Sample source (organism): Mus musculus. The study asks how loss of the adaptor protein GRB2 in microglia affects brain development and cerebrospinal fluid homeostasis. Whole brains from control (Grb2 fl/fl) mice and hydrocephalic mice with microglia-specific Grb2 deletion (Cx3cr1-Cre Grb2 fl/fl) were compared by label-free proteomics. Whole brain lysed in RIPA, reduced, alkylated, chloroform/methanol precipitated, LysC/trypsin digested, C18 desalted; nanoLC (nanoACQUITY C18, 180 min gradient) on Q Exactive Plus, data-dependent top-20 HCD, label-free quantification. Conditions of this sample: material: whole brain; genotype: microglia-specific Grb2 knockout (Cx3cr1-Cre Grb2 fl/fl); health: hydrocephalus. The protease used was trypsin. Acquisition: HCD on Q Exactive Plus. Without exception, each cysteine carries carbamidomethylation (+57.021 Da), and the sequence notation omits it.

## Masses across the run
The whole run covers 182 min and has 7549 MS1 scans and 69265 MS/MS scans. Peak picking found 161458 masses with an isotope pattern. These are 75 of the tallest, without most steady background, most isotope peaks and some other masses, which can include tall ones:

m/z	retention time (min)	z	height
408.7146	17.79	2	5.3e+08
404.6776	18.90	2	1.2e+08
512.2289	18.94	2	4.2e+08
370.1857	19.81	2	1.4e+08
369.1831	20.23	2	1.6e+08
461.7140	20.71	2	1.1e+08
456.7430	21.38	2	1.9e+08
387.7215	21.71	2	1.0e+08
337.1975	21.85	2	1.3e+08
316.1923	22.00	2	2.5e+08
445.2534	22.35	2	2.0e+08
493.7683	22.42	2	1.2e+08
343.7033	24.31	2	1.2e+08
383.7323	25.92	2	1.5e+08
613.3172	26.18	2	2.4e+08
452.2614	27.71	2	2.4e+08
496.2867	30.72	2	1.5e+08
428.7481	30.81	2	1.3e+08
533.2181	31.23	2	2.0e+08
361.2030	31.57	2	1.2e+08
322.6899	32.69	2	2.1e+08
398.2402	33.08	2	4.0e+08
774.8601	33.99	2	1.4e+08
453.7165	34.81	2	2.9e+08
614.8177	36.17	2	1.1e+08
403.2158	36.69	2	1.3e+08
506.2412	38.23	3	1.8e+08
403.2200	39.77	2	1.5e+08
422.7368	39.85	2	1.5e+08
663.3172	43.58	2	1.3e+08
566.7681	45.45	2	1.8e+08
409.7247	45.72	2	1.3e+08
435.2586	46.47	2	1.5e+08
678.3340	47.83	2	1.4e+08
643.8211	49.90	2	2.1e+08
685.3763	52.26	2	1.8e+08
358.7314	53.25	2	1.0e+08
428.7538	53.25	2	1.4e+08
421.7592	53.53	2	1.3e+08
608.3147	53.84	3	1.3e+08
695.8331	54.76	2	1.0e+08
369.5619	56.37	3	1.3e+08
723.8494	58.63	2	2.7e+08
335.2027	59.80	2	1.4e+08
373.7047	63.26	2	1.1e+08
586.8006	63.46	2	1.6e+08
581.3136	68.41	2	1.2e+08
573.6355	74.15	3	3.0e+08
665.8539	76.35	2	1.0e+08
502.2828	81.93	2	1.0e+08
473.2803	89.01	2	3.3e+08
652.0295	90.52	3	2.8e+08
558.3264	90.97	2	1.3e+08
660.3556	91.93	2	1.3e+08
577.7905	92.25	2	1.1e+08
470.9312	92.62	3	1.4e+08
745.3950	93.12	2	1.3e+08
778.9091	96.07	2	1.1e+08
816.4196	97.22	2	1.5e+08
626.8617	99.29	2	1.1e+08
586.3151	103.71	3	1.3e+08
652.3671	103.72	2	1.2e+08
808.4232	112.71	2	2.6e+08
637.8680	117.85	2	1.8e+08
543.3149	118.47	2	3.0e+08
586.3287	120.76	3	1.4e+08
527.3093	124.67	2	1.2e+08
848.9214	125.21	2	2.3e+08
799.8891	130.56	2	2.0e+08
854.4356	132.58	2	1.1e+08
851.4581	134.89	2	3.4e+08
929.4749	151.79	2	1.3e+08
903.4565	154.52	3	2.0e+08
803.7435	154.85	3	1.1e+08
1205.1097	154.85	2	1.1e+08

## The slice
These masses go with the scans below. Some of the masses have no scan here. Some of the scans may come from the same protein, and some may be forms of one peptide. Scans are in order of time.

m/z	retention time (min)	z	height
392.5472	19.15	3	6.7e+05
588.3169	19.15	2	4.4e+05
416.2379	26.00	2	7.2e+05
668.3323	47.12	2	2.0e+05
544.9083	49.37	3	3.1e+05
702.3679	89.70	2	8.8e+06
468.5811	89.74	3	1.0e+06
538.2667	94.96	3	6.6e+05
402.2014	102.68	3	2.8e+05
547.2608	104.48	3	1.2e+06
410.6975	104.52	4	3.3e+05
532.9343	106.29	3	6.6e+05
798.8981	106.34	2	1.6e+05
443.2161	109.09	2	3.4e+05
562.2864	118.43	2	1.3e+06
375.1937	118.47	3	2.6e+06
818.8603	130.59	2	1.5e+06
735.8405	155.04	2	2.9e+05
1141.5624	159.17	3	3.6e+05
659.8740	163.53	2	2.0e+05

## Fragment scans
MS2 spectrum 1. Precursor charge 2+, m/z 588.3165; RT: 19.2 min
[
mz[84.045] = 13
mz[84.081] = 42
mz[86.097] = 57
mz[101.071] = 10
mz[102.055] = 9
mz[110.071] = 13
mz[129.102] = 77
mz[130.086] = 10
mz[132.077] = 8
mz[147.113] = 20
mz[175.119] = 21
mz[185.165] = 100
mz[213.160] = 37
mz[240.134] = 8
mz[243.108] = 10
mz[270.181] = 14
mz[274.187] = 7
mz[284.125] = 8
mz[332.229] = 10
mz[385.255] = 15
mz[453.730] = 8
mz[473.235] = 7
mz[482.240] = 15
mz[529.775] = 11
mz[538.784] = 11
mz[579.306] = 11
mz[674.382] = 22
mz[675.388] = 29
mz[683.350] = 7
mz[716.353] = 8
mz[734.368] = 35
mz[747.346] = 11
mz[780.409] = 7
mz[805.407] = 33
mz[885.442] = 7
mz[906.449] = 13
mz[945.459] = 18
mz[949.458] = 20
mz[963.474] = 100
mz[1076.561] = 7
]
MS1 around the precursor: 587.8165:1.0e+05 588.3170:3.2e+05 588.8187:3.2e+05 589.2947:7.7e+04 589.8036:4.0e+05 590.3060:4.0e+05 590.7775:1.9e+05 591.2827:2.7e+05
What each peak is: 147.113 y1 +K | 332.229 y3 +GK | 734.368 y7 | 805.407 y8 +A | 906.449 y9 +T | 453.730 y9^2 | 963.474 y10 +G | 482.240 y10^2 | 1076.561 y11 +L | 538.784 y11^2 | 213.160 b2 +VL | 270.181 b3 +G | 129.102 y1-H2O | 130.086 y1-NH3 | 716.353 y7-H2O | 945.459 y10-H2O | 473.235 y10-H2O^2 | 529.775 y11-H2O^2 | 185.165 a2 | 579.306 precursor-H2O^2 | 84.045 immonium E-H2O | 84.081 immonium K-NH3 | 86.097 immonium L/I | 102.055 immonium E
Top hit: VLGTAGSEEGKK
Confidence: high, 99%

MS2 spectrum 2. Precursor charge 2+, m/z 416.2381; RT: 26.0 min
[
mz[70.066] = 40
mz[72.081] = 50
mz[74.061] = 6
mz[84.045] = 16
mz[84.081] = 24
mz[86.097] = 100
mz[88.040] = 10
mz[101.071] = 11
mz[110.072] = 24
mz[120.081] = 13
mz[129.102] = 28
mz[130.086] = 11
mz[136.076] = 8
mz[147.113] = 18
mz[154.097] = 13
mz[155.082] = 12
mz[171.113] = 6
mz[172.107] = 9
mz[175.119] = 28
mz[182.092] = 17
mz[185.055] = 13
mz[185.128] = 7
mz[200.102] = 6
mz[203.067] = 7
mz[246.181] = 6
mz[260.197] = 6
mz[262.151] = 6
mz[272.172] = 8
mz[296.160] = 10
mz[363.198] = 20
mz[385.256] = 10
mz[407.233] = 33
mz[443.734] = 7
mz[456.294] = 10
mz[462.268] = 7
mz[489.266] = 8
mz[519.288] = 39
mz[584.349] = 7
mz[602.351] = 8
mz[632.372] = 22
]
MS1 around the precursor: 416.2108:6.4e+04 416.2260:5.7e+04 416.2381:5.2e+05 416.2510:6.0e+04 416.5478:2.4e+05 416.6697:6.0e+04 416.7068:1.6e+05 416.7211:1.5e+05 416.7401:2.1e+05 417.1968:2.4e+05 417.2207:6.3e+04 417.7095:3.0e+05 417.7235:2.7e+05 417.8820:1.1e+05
What each peak is: 175.119 y1 +R | 262.151 y2 +S | 363.198 y3 +T | 462.268 y4 +V | 519.288 y5 +G | 632.372 y6 +L | 200.102 b2 +QA | 182.092 b2-H2O | 296.160 b3-NH3 | 101.071 a1 | 172.107 a2 | 407.233 precursor-H2O^2 | 171.113 internal LG | 185.128 internal AL | 72.081 immonium V | 74.061 immonium T | 84.045 immonium Q-NH3 | 86.097 immonium L/I
Top hit: QALGVTSR
Confidence: high, 99%

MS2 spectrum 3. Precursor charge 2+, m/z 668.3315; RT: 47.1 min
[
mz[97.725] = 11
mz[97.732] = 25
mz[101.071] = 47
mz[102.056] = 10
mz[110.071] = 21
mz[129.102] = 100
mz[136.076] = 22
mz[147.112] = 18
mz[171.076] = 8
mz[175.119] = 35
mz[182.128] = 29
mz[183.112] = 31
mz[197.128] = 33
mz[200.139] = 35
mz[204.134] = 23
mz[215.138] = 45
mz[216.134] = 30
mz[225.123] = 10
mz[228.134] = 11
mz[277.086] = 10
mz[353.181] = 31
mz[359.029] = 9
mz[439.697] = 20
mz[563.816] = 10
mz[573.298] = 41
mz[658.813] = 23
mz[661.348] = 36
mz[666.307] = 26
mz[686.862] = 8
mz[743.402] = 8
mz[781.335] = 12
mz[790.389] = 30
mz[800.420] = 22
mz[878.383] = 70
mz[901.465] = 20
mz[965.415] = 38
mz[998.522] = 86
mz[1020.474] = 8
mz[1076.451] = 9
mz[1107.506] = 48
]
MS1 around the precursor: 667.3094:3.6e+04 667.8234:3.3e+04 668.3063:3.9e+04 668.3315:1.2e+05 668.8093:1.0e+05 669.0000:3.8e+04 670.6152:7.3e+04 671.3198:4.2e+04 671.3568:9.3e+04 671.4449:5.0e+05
What each peak is: 175.119 y1 +R | 661.348 y6 | 790.389 y7 +E | 1020.474 y9 +TE | 1107.506 y10 +S | 228.134 b2 +QV | 101.071 a1 | 200.139 a2 | 658.813 precursor-H2O^2 | 102.056 immonium E
Top hit: QVSTEEGMNLAR picked at isotope +1
Confidence: low, 60%

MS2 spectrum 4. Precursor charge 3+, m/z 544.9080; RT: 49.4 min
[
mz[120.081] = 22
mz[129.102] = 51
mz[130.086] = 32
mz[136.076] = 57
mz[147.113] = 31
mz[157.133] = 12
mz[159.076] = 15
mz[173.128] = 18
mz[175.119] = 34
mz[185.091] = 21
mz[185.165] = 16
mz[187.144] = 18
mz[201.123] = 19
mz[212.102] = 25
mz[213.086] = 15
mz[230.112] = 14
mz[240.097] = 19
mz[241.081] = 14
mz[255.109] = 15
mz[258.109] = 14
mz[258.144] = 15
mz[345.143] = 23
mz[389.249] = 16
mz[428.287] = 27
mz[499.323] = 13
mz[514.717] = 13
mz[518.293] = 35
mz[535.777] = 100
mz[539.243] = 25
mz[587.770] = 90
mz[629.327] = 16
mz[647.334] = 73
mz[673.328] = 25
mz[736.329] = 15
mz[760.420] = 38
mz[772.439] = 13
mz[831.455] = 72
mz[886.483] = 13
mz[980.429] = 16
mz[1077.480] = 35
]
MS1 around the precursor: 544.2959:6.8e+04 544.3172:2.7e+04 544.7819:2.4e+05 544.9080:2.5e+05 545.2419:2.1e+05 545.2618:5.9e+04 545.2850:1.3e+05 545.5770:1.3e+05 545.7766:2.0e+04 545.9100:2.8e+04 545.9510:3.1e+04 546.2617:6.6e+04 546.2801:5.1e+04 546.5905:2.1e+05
What each peak is: 147.113 y1 +K | 673.328 y5 | 980.429 y7 +FC | 1077.480 y8 +P | 539.243 y8^2 | 587.770 y9^2 +P | 129.102 y1-H2O | 130.086 y1-NH3 | 258.144 y2-H2O | 255.109 b4-H2O | 212.102 internal GTA-H2O | 230.112 internal GTA | 345.143 internal GTAD | 120.081 immonium F | 136.076 immonium Y
Top hit: GGGTADPPFCPHYEK
Confidence: fairly high, 90%

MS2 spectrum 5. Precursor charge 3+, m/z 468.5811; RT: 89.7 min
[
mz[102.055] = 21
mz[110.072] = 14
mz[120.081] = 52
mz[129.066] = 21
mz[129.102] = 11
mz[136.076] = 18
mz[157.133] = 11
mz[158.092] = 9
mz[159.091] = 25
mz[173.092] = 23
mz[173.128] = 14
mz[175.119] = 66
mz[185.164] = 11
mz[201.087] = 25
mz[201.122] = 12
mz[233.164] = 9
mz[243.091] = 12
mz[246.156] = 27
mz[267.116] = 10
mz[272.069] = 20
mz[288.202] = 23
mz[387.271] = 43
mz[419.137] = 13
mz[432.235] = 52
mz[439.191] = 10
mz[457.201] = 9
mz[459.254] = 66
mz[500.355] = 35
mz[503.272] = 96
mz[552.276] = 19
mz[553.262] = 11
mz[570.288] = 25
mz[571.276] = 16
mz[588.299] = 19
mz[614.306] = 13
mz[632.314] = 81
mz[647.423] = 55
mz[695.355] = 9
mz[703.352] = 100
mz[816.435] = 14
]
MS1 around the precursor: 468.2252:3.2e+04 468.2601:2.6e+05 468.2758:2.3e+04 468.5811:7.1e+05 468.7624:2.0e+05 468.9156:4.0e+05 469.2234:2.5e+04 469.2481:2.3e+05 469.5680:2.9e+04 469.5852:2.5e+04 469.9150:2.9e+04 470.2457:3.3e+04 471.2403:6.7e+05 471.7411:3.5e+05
What each peak is: 175.119 y1 +R | 246.156 y2 +A | 432.235 y3 +W | 503.272 y4 +A | 632.314 y5 +E | 703.352 y6 +A | 816.435 y7 +I | 201.122 b2 +LS | 588.299 b6 | 158.092 y1-NH3 | 614.306 y5-H2O | 570.288 b6-H2O | 571.276 b6-NH3 | 173.128 a2 | 173.092 internal TA | 201.087 internal AE | 102.055 immonium E | 159.091 immonium W
Top hit: LSNTTAIAEAWAR
Confidence: high, 99%

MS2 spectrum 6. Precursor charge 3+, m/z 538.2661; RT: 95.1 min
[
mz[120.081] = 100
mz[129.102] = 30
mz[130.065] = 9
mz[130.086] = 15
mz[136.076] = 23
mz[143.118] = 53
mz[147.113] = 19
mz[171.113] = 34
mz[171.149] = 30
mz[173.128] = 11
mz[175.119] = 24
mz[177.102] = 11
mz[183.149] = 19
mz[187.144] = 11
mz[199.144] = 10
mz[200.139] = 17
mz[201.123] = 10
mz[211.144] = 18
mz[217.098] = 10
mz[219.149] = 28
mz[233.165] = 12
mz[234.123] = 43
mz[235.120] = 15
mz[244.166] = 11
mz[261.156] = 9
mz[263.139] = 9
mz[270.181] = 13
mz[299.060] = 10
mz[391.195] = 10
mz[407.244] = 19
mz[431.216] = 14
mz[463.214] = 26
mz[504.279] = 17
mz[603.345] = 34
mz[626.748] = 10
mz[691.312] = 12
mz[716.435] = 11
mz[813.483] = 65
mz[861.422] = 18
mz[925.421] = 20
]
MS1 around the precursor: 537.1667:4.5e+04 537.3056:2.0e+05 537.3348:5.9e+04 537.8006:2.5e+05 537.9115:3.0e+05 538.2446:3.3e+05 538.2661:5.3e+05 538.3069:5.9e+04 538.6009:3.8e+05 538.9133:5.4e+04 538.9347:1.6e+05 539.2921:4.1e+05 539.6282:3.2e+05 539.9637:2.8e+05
What each peak is: 147.113 y1 +K | 691.312 y5 | 925.421 y7 +PH | 463.214 y7^2 | 171.113 b2 +AV | 270.181 b3 +V | 129.102 y1-H2O | 130.086 y1-NH3 | 861.422 y7-CH4SO | 431.216 y7-CH4SO^2 | 143.118 a2 | 120.081 immonium F | 136.076 immonium Y
Top hit: AVVVGFDPHFSYM[Oxidation]K
Confidence: fairly high, 90%

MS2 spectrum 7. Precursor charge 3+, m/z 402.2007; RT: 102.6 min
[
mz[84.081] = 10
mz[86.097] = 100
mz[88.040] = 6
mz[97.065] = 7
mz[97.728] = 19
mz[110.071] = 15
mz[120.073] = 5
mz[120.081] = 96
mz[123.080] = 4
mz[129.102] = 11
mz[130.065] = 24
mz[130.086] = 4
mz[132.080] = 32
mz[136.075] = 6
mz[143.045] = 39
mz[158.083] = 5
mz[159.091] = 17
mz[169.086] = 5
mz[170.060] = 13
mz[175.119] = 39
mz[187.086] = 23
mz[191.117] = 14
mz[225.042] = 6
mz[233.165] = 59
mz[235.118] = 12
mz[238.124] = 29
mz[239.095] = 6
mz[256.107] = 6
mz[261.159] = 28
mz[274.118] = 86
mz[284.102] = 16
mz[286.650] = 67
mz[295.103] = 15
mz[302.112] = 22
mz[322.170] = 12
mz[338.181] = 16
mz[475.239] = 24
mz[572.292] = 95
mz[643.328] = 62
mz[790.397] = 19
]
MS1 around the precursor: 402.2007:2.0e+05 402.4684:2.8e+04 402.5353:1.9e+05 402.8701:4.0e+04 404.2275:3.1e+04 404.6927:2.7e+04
What each peak is: 175.119 y1 +R | 338.181 y2 +Y | 475.239 y3 +H | 238.124 y3^2 | 572.292 y4 +P | 286.650 y4^2 | 643.328 y5 +A | 322.170 y5^2 | 790.397 y6 +F | 302.112 b2 +DW | 284.102 b2-H2O | 88.040 a1 | 274.118 a2 | 233.165 internal LF-CO | 235.118 internal PH | 261.159 internal LF | 86.097 immonium L/I | 110.071 immonium H | 120.081 immonium F | 136.075 immonium Y | 159.091 immonium W
Top hit: DWLFAPHYR
Confidence: high, 99%

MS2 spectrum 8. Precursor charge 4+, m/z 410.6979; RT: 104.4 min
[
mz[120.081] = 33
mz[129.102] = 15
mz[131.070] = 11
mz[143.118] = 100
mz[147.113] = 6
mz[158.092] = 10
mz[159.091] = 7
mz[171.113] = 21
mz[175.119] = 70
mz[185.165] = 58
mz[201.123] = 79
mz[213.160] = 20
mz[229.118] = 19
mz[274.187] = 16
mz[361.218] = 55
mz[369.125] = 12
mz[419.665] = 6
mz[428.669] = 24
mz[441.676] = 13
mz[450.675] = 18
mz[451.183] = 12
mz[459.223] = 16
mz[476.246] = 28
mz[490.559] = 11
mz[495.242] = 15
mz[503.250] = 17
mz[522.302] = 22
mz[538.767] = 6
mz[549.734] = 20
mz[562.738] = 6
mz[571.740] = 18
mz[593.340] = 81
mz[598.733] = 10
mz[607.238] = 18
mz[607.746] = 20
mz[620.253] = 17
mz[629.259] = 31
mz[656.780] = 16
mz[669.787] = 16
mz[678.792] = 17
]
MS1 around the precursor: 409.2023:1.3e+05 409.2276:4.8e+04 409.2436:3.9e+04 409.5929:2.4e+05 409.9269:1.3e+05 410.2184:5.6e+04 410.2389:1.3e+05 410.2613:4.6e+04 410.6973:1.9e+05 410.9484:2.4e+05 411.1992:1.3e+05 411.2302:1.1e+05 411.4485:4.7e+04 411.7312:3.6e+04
What each peak is: 175.119 y1 +R | 274.187 y2 +V | 361.218 y3 +S | 476.246 y4 +D | 571.740 y10^2 | 629.259 y11^2 +D | 678.792 y12^2 +V | 171.113 b2 +AV | 158.092 y1-NH3 | 459.223 y4-NH3 | 562.738 y10-H2O^2 | 620.253 y11-H2O^2 | 669.787 y12-H2O^2 | 143.118 a2 | 185.165 internal VL-CO | 201.123 internal DL-CO | 213.160 internal VL | 229.118 internal DL
Top hit: AVLVDLEPGTMDSVR with a calcium ion in place of two protons (+37.947 Da); the site is not settled
Confidence: fairly high, 90%

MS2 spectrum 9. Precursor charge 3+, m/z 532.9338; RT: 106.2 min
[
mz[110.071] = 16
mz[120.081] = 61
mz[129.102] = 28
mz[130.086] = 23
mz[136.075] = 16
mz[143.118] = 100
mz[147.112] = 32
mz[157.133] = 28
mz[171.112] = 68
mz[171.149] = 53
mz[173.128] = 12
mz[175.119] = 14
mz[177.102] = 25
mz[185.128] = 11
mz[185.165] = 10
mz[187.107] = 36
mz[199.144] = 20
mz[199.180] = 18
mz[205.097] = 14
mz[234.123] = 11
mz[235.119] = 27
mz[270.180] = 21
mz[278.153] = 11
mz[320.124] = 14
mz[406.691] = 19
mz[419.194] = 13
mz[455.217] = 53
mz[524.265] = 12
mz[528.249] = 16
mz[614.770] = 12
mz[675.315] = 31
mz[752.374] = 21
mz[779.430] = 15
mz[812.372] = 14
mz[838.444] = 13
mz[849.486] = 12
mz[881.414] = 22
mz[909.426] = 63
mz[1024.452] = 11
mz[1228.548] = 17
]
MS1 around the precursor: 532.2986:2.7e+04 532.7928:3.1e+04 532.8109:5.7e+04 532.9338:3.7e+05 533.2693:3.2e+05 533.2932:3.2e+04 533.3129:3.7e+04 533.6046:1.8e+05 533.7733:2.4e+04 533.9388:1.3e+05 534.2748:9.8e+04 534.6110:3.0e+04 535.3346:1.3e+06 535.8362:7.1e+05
Against scan 6, this peptide measures about 16.00 Da lighter. Recurring here: that scan's b2, b3 and y1. Shifted by that mass, divided by the ion's charge: that scan's y5 to 675.315, y7 to 909.426, y7^2 to 455.217.
What each peak is: 147.112 y1 +K | 278.153 y2 +M | 528.249 y4 +SY | 675.315 y5 +F | 812.372 y6 +H | 406.691 y6^2 | 909.426 y7 +P | 455.217 y7^2 | 1024.452 y8 +D | 1228.548 y10 +GF | 614.770 y10^2 | 171.112 b2 +AV | 270.180 b3 +V | 129.102 y1-H2O | 130.086 y1-NH3 | 143.118 a2 | 171.149 internal VV-CO | 177.102 internal GF-CO | 199.144 internal VV | 205.097 internal GF | 235.119 internal PH | 320.124 internal GFD | 419.194 internal VGFD | 110.071 immonium H | 120.081 immonium F | 136.075 immonium Y
Top hit: AVVVGFDPHFSYMK
Confidence: high, 99%

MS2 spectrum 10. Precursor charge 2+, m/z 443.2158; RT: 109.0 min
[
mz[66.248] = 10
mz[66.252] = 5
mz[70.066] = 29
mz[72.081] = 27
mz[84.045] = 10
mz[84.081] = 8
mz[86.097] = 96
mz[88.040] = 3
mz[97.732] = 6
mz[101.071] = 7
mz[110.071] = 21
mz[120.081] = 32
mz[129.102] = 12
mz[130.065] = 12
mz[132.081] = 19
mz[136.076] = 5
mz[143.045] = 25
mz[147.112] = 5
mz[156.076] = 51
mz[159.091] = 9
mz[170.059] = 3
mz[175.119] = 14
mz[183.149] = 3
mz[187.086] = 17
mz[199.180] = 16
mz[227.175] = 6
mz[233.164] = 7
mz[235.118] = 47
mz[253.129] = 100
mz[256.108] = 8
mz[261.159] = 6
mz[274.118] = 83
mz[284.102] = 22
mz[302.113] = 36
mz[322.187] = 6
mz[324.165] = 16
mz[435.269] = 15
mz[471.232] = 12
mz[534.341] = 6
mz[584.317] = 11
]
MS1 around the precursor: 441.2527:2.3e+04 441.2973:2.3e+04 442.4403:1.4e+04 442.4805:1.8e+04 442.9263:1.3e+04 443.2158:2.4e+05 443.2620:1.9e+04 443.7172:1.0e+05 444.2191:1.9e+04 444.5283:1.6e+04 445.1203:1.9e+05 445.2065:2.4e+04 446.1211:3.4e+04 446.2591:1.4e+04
Relative to scan 7, this peptide measures about 319.16 Da lighter. The peaks in common include scan 7's b2. Shifted by that mass: scan 7's y3 to 156.076 (y1 here), y4 to 253.129 (y2 here), y5 to 324.165 (y3 here), y6 to 471.232 (y4 here).
What each peak is: 156.076 y1 +H | 253.129 y2 +P | 324.165 y3 +A | 471.232 y4 +F | 584.317 y5 +L | 302.113 b2 +DW | 235.118 y2-H2O | 284.102 b2-H2O | 88.040 a1 | 274.118 a2 | 233.164 internal LF-CO | 261.159 internal LF | 70.066 immonium P | 86.097 immonium L/I | 110.071 immonium H | 120.081 immonium F | 159.091 immonium W
Top hit: DWLFAPH
Confidence: high, 99%

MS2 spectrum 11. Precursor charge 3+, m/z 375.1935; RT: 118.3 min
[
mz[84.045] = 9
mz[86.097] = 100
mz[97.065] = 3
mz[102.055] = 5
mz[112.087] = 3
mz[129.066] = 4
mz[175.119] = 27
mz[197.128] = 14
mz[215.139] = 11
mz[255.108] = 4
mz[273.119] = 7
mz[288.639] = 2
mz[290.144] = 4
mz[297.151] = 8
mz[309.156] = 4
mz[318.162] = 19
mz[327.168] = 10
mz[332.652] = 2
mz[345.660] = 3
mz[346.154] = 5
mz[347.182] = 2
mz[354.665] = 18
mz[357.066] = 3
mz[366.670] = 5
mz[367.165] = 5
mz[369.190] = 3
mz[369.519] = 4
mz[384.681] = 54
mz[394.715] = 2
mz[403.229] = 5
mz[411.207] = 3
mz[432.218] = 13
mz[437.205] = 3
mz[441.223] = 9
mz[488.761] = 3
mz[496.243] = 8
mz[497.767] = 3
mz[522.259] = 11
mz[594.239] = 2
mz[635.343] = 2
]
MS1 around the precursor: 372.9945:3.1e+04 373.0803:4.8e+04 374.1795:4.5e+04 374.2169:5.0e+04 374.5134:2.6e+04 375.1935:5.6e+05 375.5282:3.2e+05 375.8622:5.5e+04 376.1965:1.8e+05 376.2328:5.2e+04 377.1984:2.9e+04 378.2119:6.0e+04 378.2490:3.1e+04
What each peak is: 175.119 y1 +R | 290.144 y2 +D | 403.229 y3 +L | 384.681 y6^2 +D[Cation:Ca]LV | 441.223 y7^2 +I | 497.767 y8^2 +I | 273.119 y2-NH3 | 432.218 y7-H2O^2 | 488.761 y8-H2O^2 | 102.055 a1 | 215.139 a2 | 369.190 precursor-H2O^3 | 369.519 precursor-NH3^3 | 84.045 immonium E-H2O | 86.097 immonium L/I | 112.087 immonium R-NH3
Top hit: EIIDLVLDR, carrying a calcium ion in place of two protons (+37.947 Da) at an undetermined site
Confidence: fairly high, 90%

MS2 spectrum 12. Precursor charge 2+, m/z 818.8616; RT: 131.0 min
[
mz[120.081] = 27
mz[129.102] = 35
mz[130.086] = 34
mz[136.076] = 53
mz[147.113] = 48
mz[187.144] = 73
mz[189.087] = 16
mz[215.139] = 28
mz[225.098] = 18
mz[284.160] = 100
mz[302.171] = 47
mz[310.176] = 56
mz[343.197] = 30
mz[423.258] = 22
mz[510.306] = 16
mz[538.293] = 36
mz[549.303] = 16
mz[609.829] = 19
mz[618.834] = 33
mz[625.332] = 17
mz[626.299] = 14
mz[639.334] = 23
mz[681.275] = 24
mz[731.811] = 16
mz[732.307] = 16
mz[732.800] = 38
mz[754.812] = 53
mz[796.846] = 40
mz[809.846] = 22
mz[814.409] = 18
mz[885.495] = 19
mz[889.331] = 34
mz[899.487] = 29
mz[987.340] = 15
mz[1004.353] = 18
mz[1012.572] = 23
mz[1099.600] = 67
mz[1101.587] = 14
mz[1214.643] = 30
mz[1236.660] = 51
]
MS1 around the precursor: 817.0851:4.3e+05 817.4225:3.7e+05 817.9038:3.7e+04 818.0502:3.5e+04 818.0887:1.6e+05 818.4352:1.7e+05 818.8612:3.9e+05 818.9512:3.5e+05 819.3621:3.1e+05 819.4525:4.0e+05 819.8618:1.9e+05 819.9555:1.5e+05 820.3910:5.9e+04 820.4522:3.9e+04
What each peak is: 147.113 y1 +K | 549.303 y5 | 215.139 b2 +TI | 343.197 b3 +Q | 129.102 y1-H2O | 130.086 y1-NH3 | 187.144 a2 | 809.846 precursor-H2O^2 | 120.081 immonium F
Top hit: TIQFVDWCPTGFK, carrying a calcium ion in place of two protons (+37.947 Da) at an undetermined site
Confidence: low, 40%

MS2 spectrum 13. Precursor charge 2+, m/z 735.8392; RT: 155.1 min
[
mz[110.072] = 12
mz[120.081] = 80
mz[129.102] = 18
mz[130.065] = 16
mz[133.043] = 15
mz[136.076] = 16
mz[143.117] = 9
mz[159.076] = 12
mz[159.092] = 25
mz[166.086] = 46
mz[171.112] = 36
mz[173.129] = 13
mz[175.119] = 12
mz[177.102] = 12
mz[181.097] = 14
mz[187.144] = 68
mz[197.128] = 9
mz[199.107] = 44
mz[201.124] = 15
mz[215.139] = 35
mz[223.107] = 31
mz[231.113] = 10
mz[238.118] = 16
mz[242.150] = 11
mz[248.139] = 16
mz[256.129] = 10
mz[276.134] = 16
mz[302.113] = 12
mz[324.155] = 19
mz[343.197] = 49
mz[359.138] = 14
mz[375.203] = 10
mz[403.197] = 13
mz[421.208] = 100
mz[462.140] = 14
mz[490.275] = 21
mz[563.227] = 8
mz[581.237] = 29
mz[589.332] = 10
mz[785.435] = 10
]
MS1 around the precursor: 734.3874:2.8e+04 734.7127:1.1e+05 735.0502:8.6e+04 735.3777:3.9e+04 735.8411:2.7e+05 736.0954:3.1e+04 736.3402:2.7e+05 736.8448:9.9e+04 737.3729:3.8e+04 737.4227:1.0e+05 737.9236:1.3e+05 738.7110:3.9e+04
What each peak is: 166.086 y1 +F | 223.107 y2 +G | 324.155 y3 +T | 421.208 y4 +P | 581.237 y5 +C | 215.139 b2 +TI | 343.197 b3 +Q | 589.332 b5 +FV | 403.197 y4-H2O | 563.227 y5-H2O | 197.128 b2-H2O | 187.144 a2 | 159.076 internal TG | 171.112 internal PT-CO | 181.097 internal PT-H2O | 199.107 internal PT | 238.118 internal PTG-H2O | 242.150 internal IQ | 248.139 internal QF-CO | 256.129 internal PTG | 276.134 internal QF | 302.113 internal DW | 359.138 internal CPT | 375.203 internal QFV | 462.140 internal DWC | 120.081 immonium F | 133.043 immonium C(cam) | 159.092 immonium W
Top hit: TIQFVDWCPTGF
Confidence: high, 99%

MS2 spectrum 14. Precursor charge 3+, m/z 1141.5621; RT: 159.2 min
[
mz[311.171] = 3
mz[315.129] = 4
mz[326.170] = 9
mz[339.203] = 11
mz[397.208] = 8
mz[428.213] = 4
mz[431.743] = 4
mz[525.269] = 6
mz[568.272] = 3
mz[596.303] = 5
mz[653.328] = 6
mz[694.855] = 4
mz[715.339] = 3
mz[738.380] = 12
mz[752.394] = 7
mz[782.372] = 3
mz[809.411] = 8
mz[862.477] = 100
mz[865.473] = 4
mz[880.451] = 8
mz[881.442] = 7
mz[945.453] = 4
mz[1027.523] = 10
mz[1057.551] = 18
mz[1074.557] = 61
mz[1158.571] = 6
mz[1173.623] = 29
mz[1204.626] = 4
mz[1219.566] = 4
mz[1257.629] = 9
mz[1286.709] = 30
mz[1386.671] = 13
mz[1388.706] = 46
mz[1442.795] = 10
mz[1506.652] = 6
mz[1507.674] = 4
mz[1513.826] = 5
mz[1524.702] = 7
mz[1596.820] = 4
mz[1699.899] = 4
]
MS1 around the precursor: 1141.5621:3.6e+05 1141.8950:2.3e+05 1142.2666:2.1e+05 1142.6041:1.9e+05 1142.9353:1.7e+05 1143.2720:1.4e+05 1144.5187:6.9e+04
What each peak is: 1057.551 y9 | 1204.626 y10 +F | 1388.706 y12 +PS | 694.855 y12^2 | 1524.702 b15 | 1506.652 b15-H2O
Top hit: SSMPAGSVTHYGYSVPLDALPSFPETLAEELR picked at isotope +1
Confidence: low, 60%

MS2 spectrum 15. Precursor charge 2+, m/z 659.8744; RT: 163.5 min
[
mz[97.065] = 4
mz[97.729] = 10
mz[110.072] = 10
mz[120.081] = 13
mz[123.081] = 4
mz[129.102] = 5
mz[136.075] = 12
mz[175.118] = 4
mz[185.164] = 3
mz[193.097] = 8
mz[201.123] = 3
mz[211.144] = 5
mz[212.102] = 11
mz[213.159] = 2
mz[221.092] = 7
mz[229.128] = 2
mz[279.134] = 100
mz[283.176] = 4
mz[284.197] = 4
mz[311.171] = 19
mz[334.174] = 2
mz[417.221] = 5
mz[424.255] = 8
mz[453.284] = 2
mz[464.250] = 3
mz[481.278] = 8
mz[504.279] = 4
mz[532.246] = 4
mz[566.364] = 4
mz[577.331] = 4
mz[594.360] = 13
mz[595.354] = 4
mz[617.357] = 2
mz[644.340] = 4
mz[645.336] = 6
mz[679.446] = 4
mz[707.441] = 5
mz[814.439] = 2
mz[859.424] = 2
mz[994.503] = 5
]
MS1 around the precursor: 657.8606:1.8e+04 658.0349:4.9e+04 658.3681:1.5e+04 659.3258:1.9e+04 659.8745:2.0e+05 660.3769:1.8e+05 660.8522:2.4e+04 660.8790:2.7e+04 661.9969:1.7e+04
What each peak is: 279.134 y2 +PY | 221.092 b2 +GY | 334.174 b3 +L | 644.340 b6 +PNV | 814.439 b8 +LG | 193.097 a2 | 185.164 internal VL-CO | 211.144 internal LP | 212.102 internal PN | 213.159 internal VL | 284.197 internal LGI | 311.171 internal PNV | 424.255 internal LPNV | 481.278 internal PNVLG | 594.360 internal PNVLGI | 136.075 immonium Y
Top hit: GYLPNVLGIIPY
Confidence: medium, 65%

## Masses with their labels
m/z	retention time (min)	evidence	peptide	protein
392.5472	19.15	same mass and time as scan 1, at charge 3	VLGTAGSEEGKK	Cryz
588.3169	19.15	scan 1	VLGTAGSEEGKK	Cryz
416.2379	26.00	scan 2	QALGVTSR	Slc25a23
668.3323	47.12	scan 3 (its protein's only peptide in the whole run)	QVSTEEGMNLAR picked at isotope +1 (uncertain)	Rit2, if the peptide is right (rests on one peptide)
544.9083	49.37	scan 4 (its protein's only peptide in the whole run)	GGGTADPPFCPHYEK	Efnb3 (rests on one peptide)
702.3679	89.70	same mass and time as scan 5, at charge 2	LSNTTAIAEAWAR	Tuba1a (or a close relative)
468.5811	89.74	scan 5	LSNTTAIAEAWAR	Tuba1a (or a close relative)
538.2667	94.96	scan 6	AVVVGFDPHFSYM[Oxidation]K	Pgp
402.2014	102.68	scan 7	DWLFAPHYR	Psmd6
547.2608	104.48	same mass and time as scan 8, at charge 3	AVLVDLEPGTMDSVR with a calcium ion in place of two protons (+37.947 Da); the site is not settled	Tubb4b (or a close relative)
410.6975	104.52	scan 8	AVLVDLEPGTMDSVR and a calcium ion in place of two protons (+37.947 Da), position not fixed by the fragments	Tubb4b (or a close relative)
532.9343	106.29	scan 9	AVVVGFDPHFSYMK	Pgp
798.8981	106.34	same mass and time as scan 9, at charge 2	AVVVGFDPHFSYMK	Pgp
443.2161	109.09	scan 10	DWLFAPH	Psmd6
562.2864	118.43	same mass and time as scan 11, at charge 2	EIIDLVLDR and a calcium ion in place of two protons (+37.947 Da), position not fixed by the fragments	Tuba1a (or a close relative)
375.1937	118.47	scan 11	EIIDLVLDR plus a calcium ion in place of two protons (+37.947 Da), site not determined	Tuba1a (or a close relative)
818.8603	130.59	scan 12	TIQFVDWCPTGFK + a calcium ion in place of two protons (+37.947 Da) (site open) (only a guess)	Tuba1a (or a close relative), if the peptide is right
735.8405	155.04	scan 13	TIQFVDWCPTGF	Tuba1a (or a close relative)
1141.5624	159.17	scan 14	SSMPAGSVTHYGYSVPLDALPSFPETLAEELR picked at isotope +1 (uncertain)	Hap1, if the peptide is right
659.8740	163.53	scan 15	GYLPNVLGIIPY (uncertain)	Slc25a23, if the peptide is right

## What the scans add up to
- Scans 5, 11 and 13: 3 peptides of Tubulin alpha-1A chain (Tuba1a, P68369). These scans cover residues 113-121, 340-351 and 378-390 of its 451 residues. Each could also come from a close relative. Scan 12 may belong here too.
- Scans 7 and 10: 2 peptides of 26S proteasome non-ATPase regulatory subunit 6 (Psmd6, Q99JI4). These scans cover residues 285-293 of its 389 residues.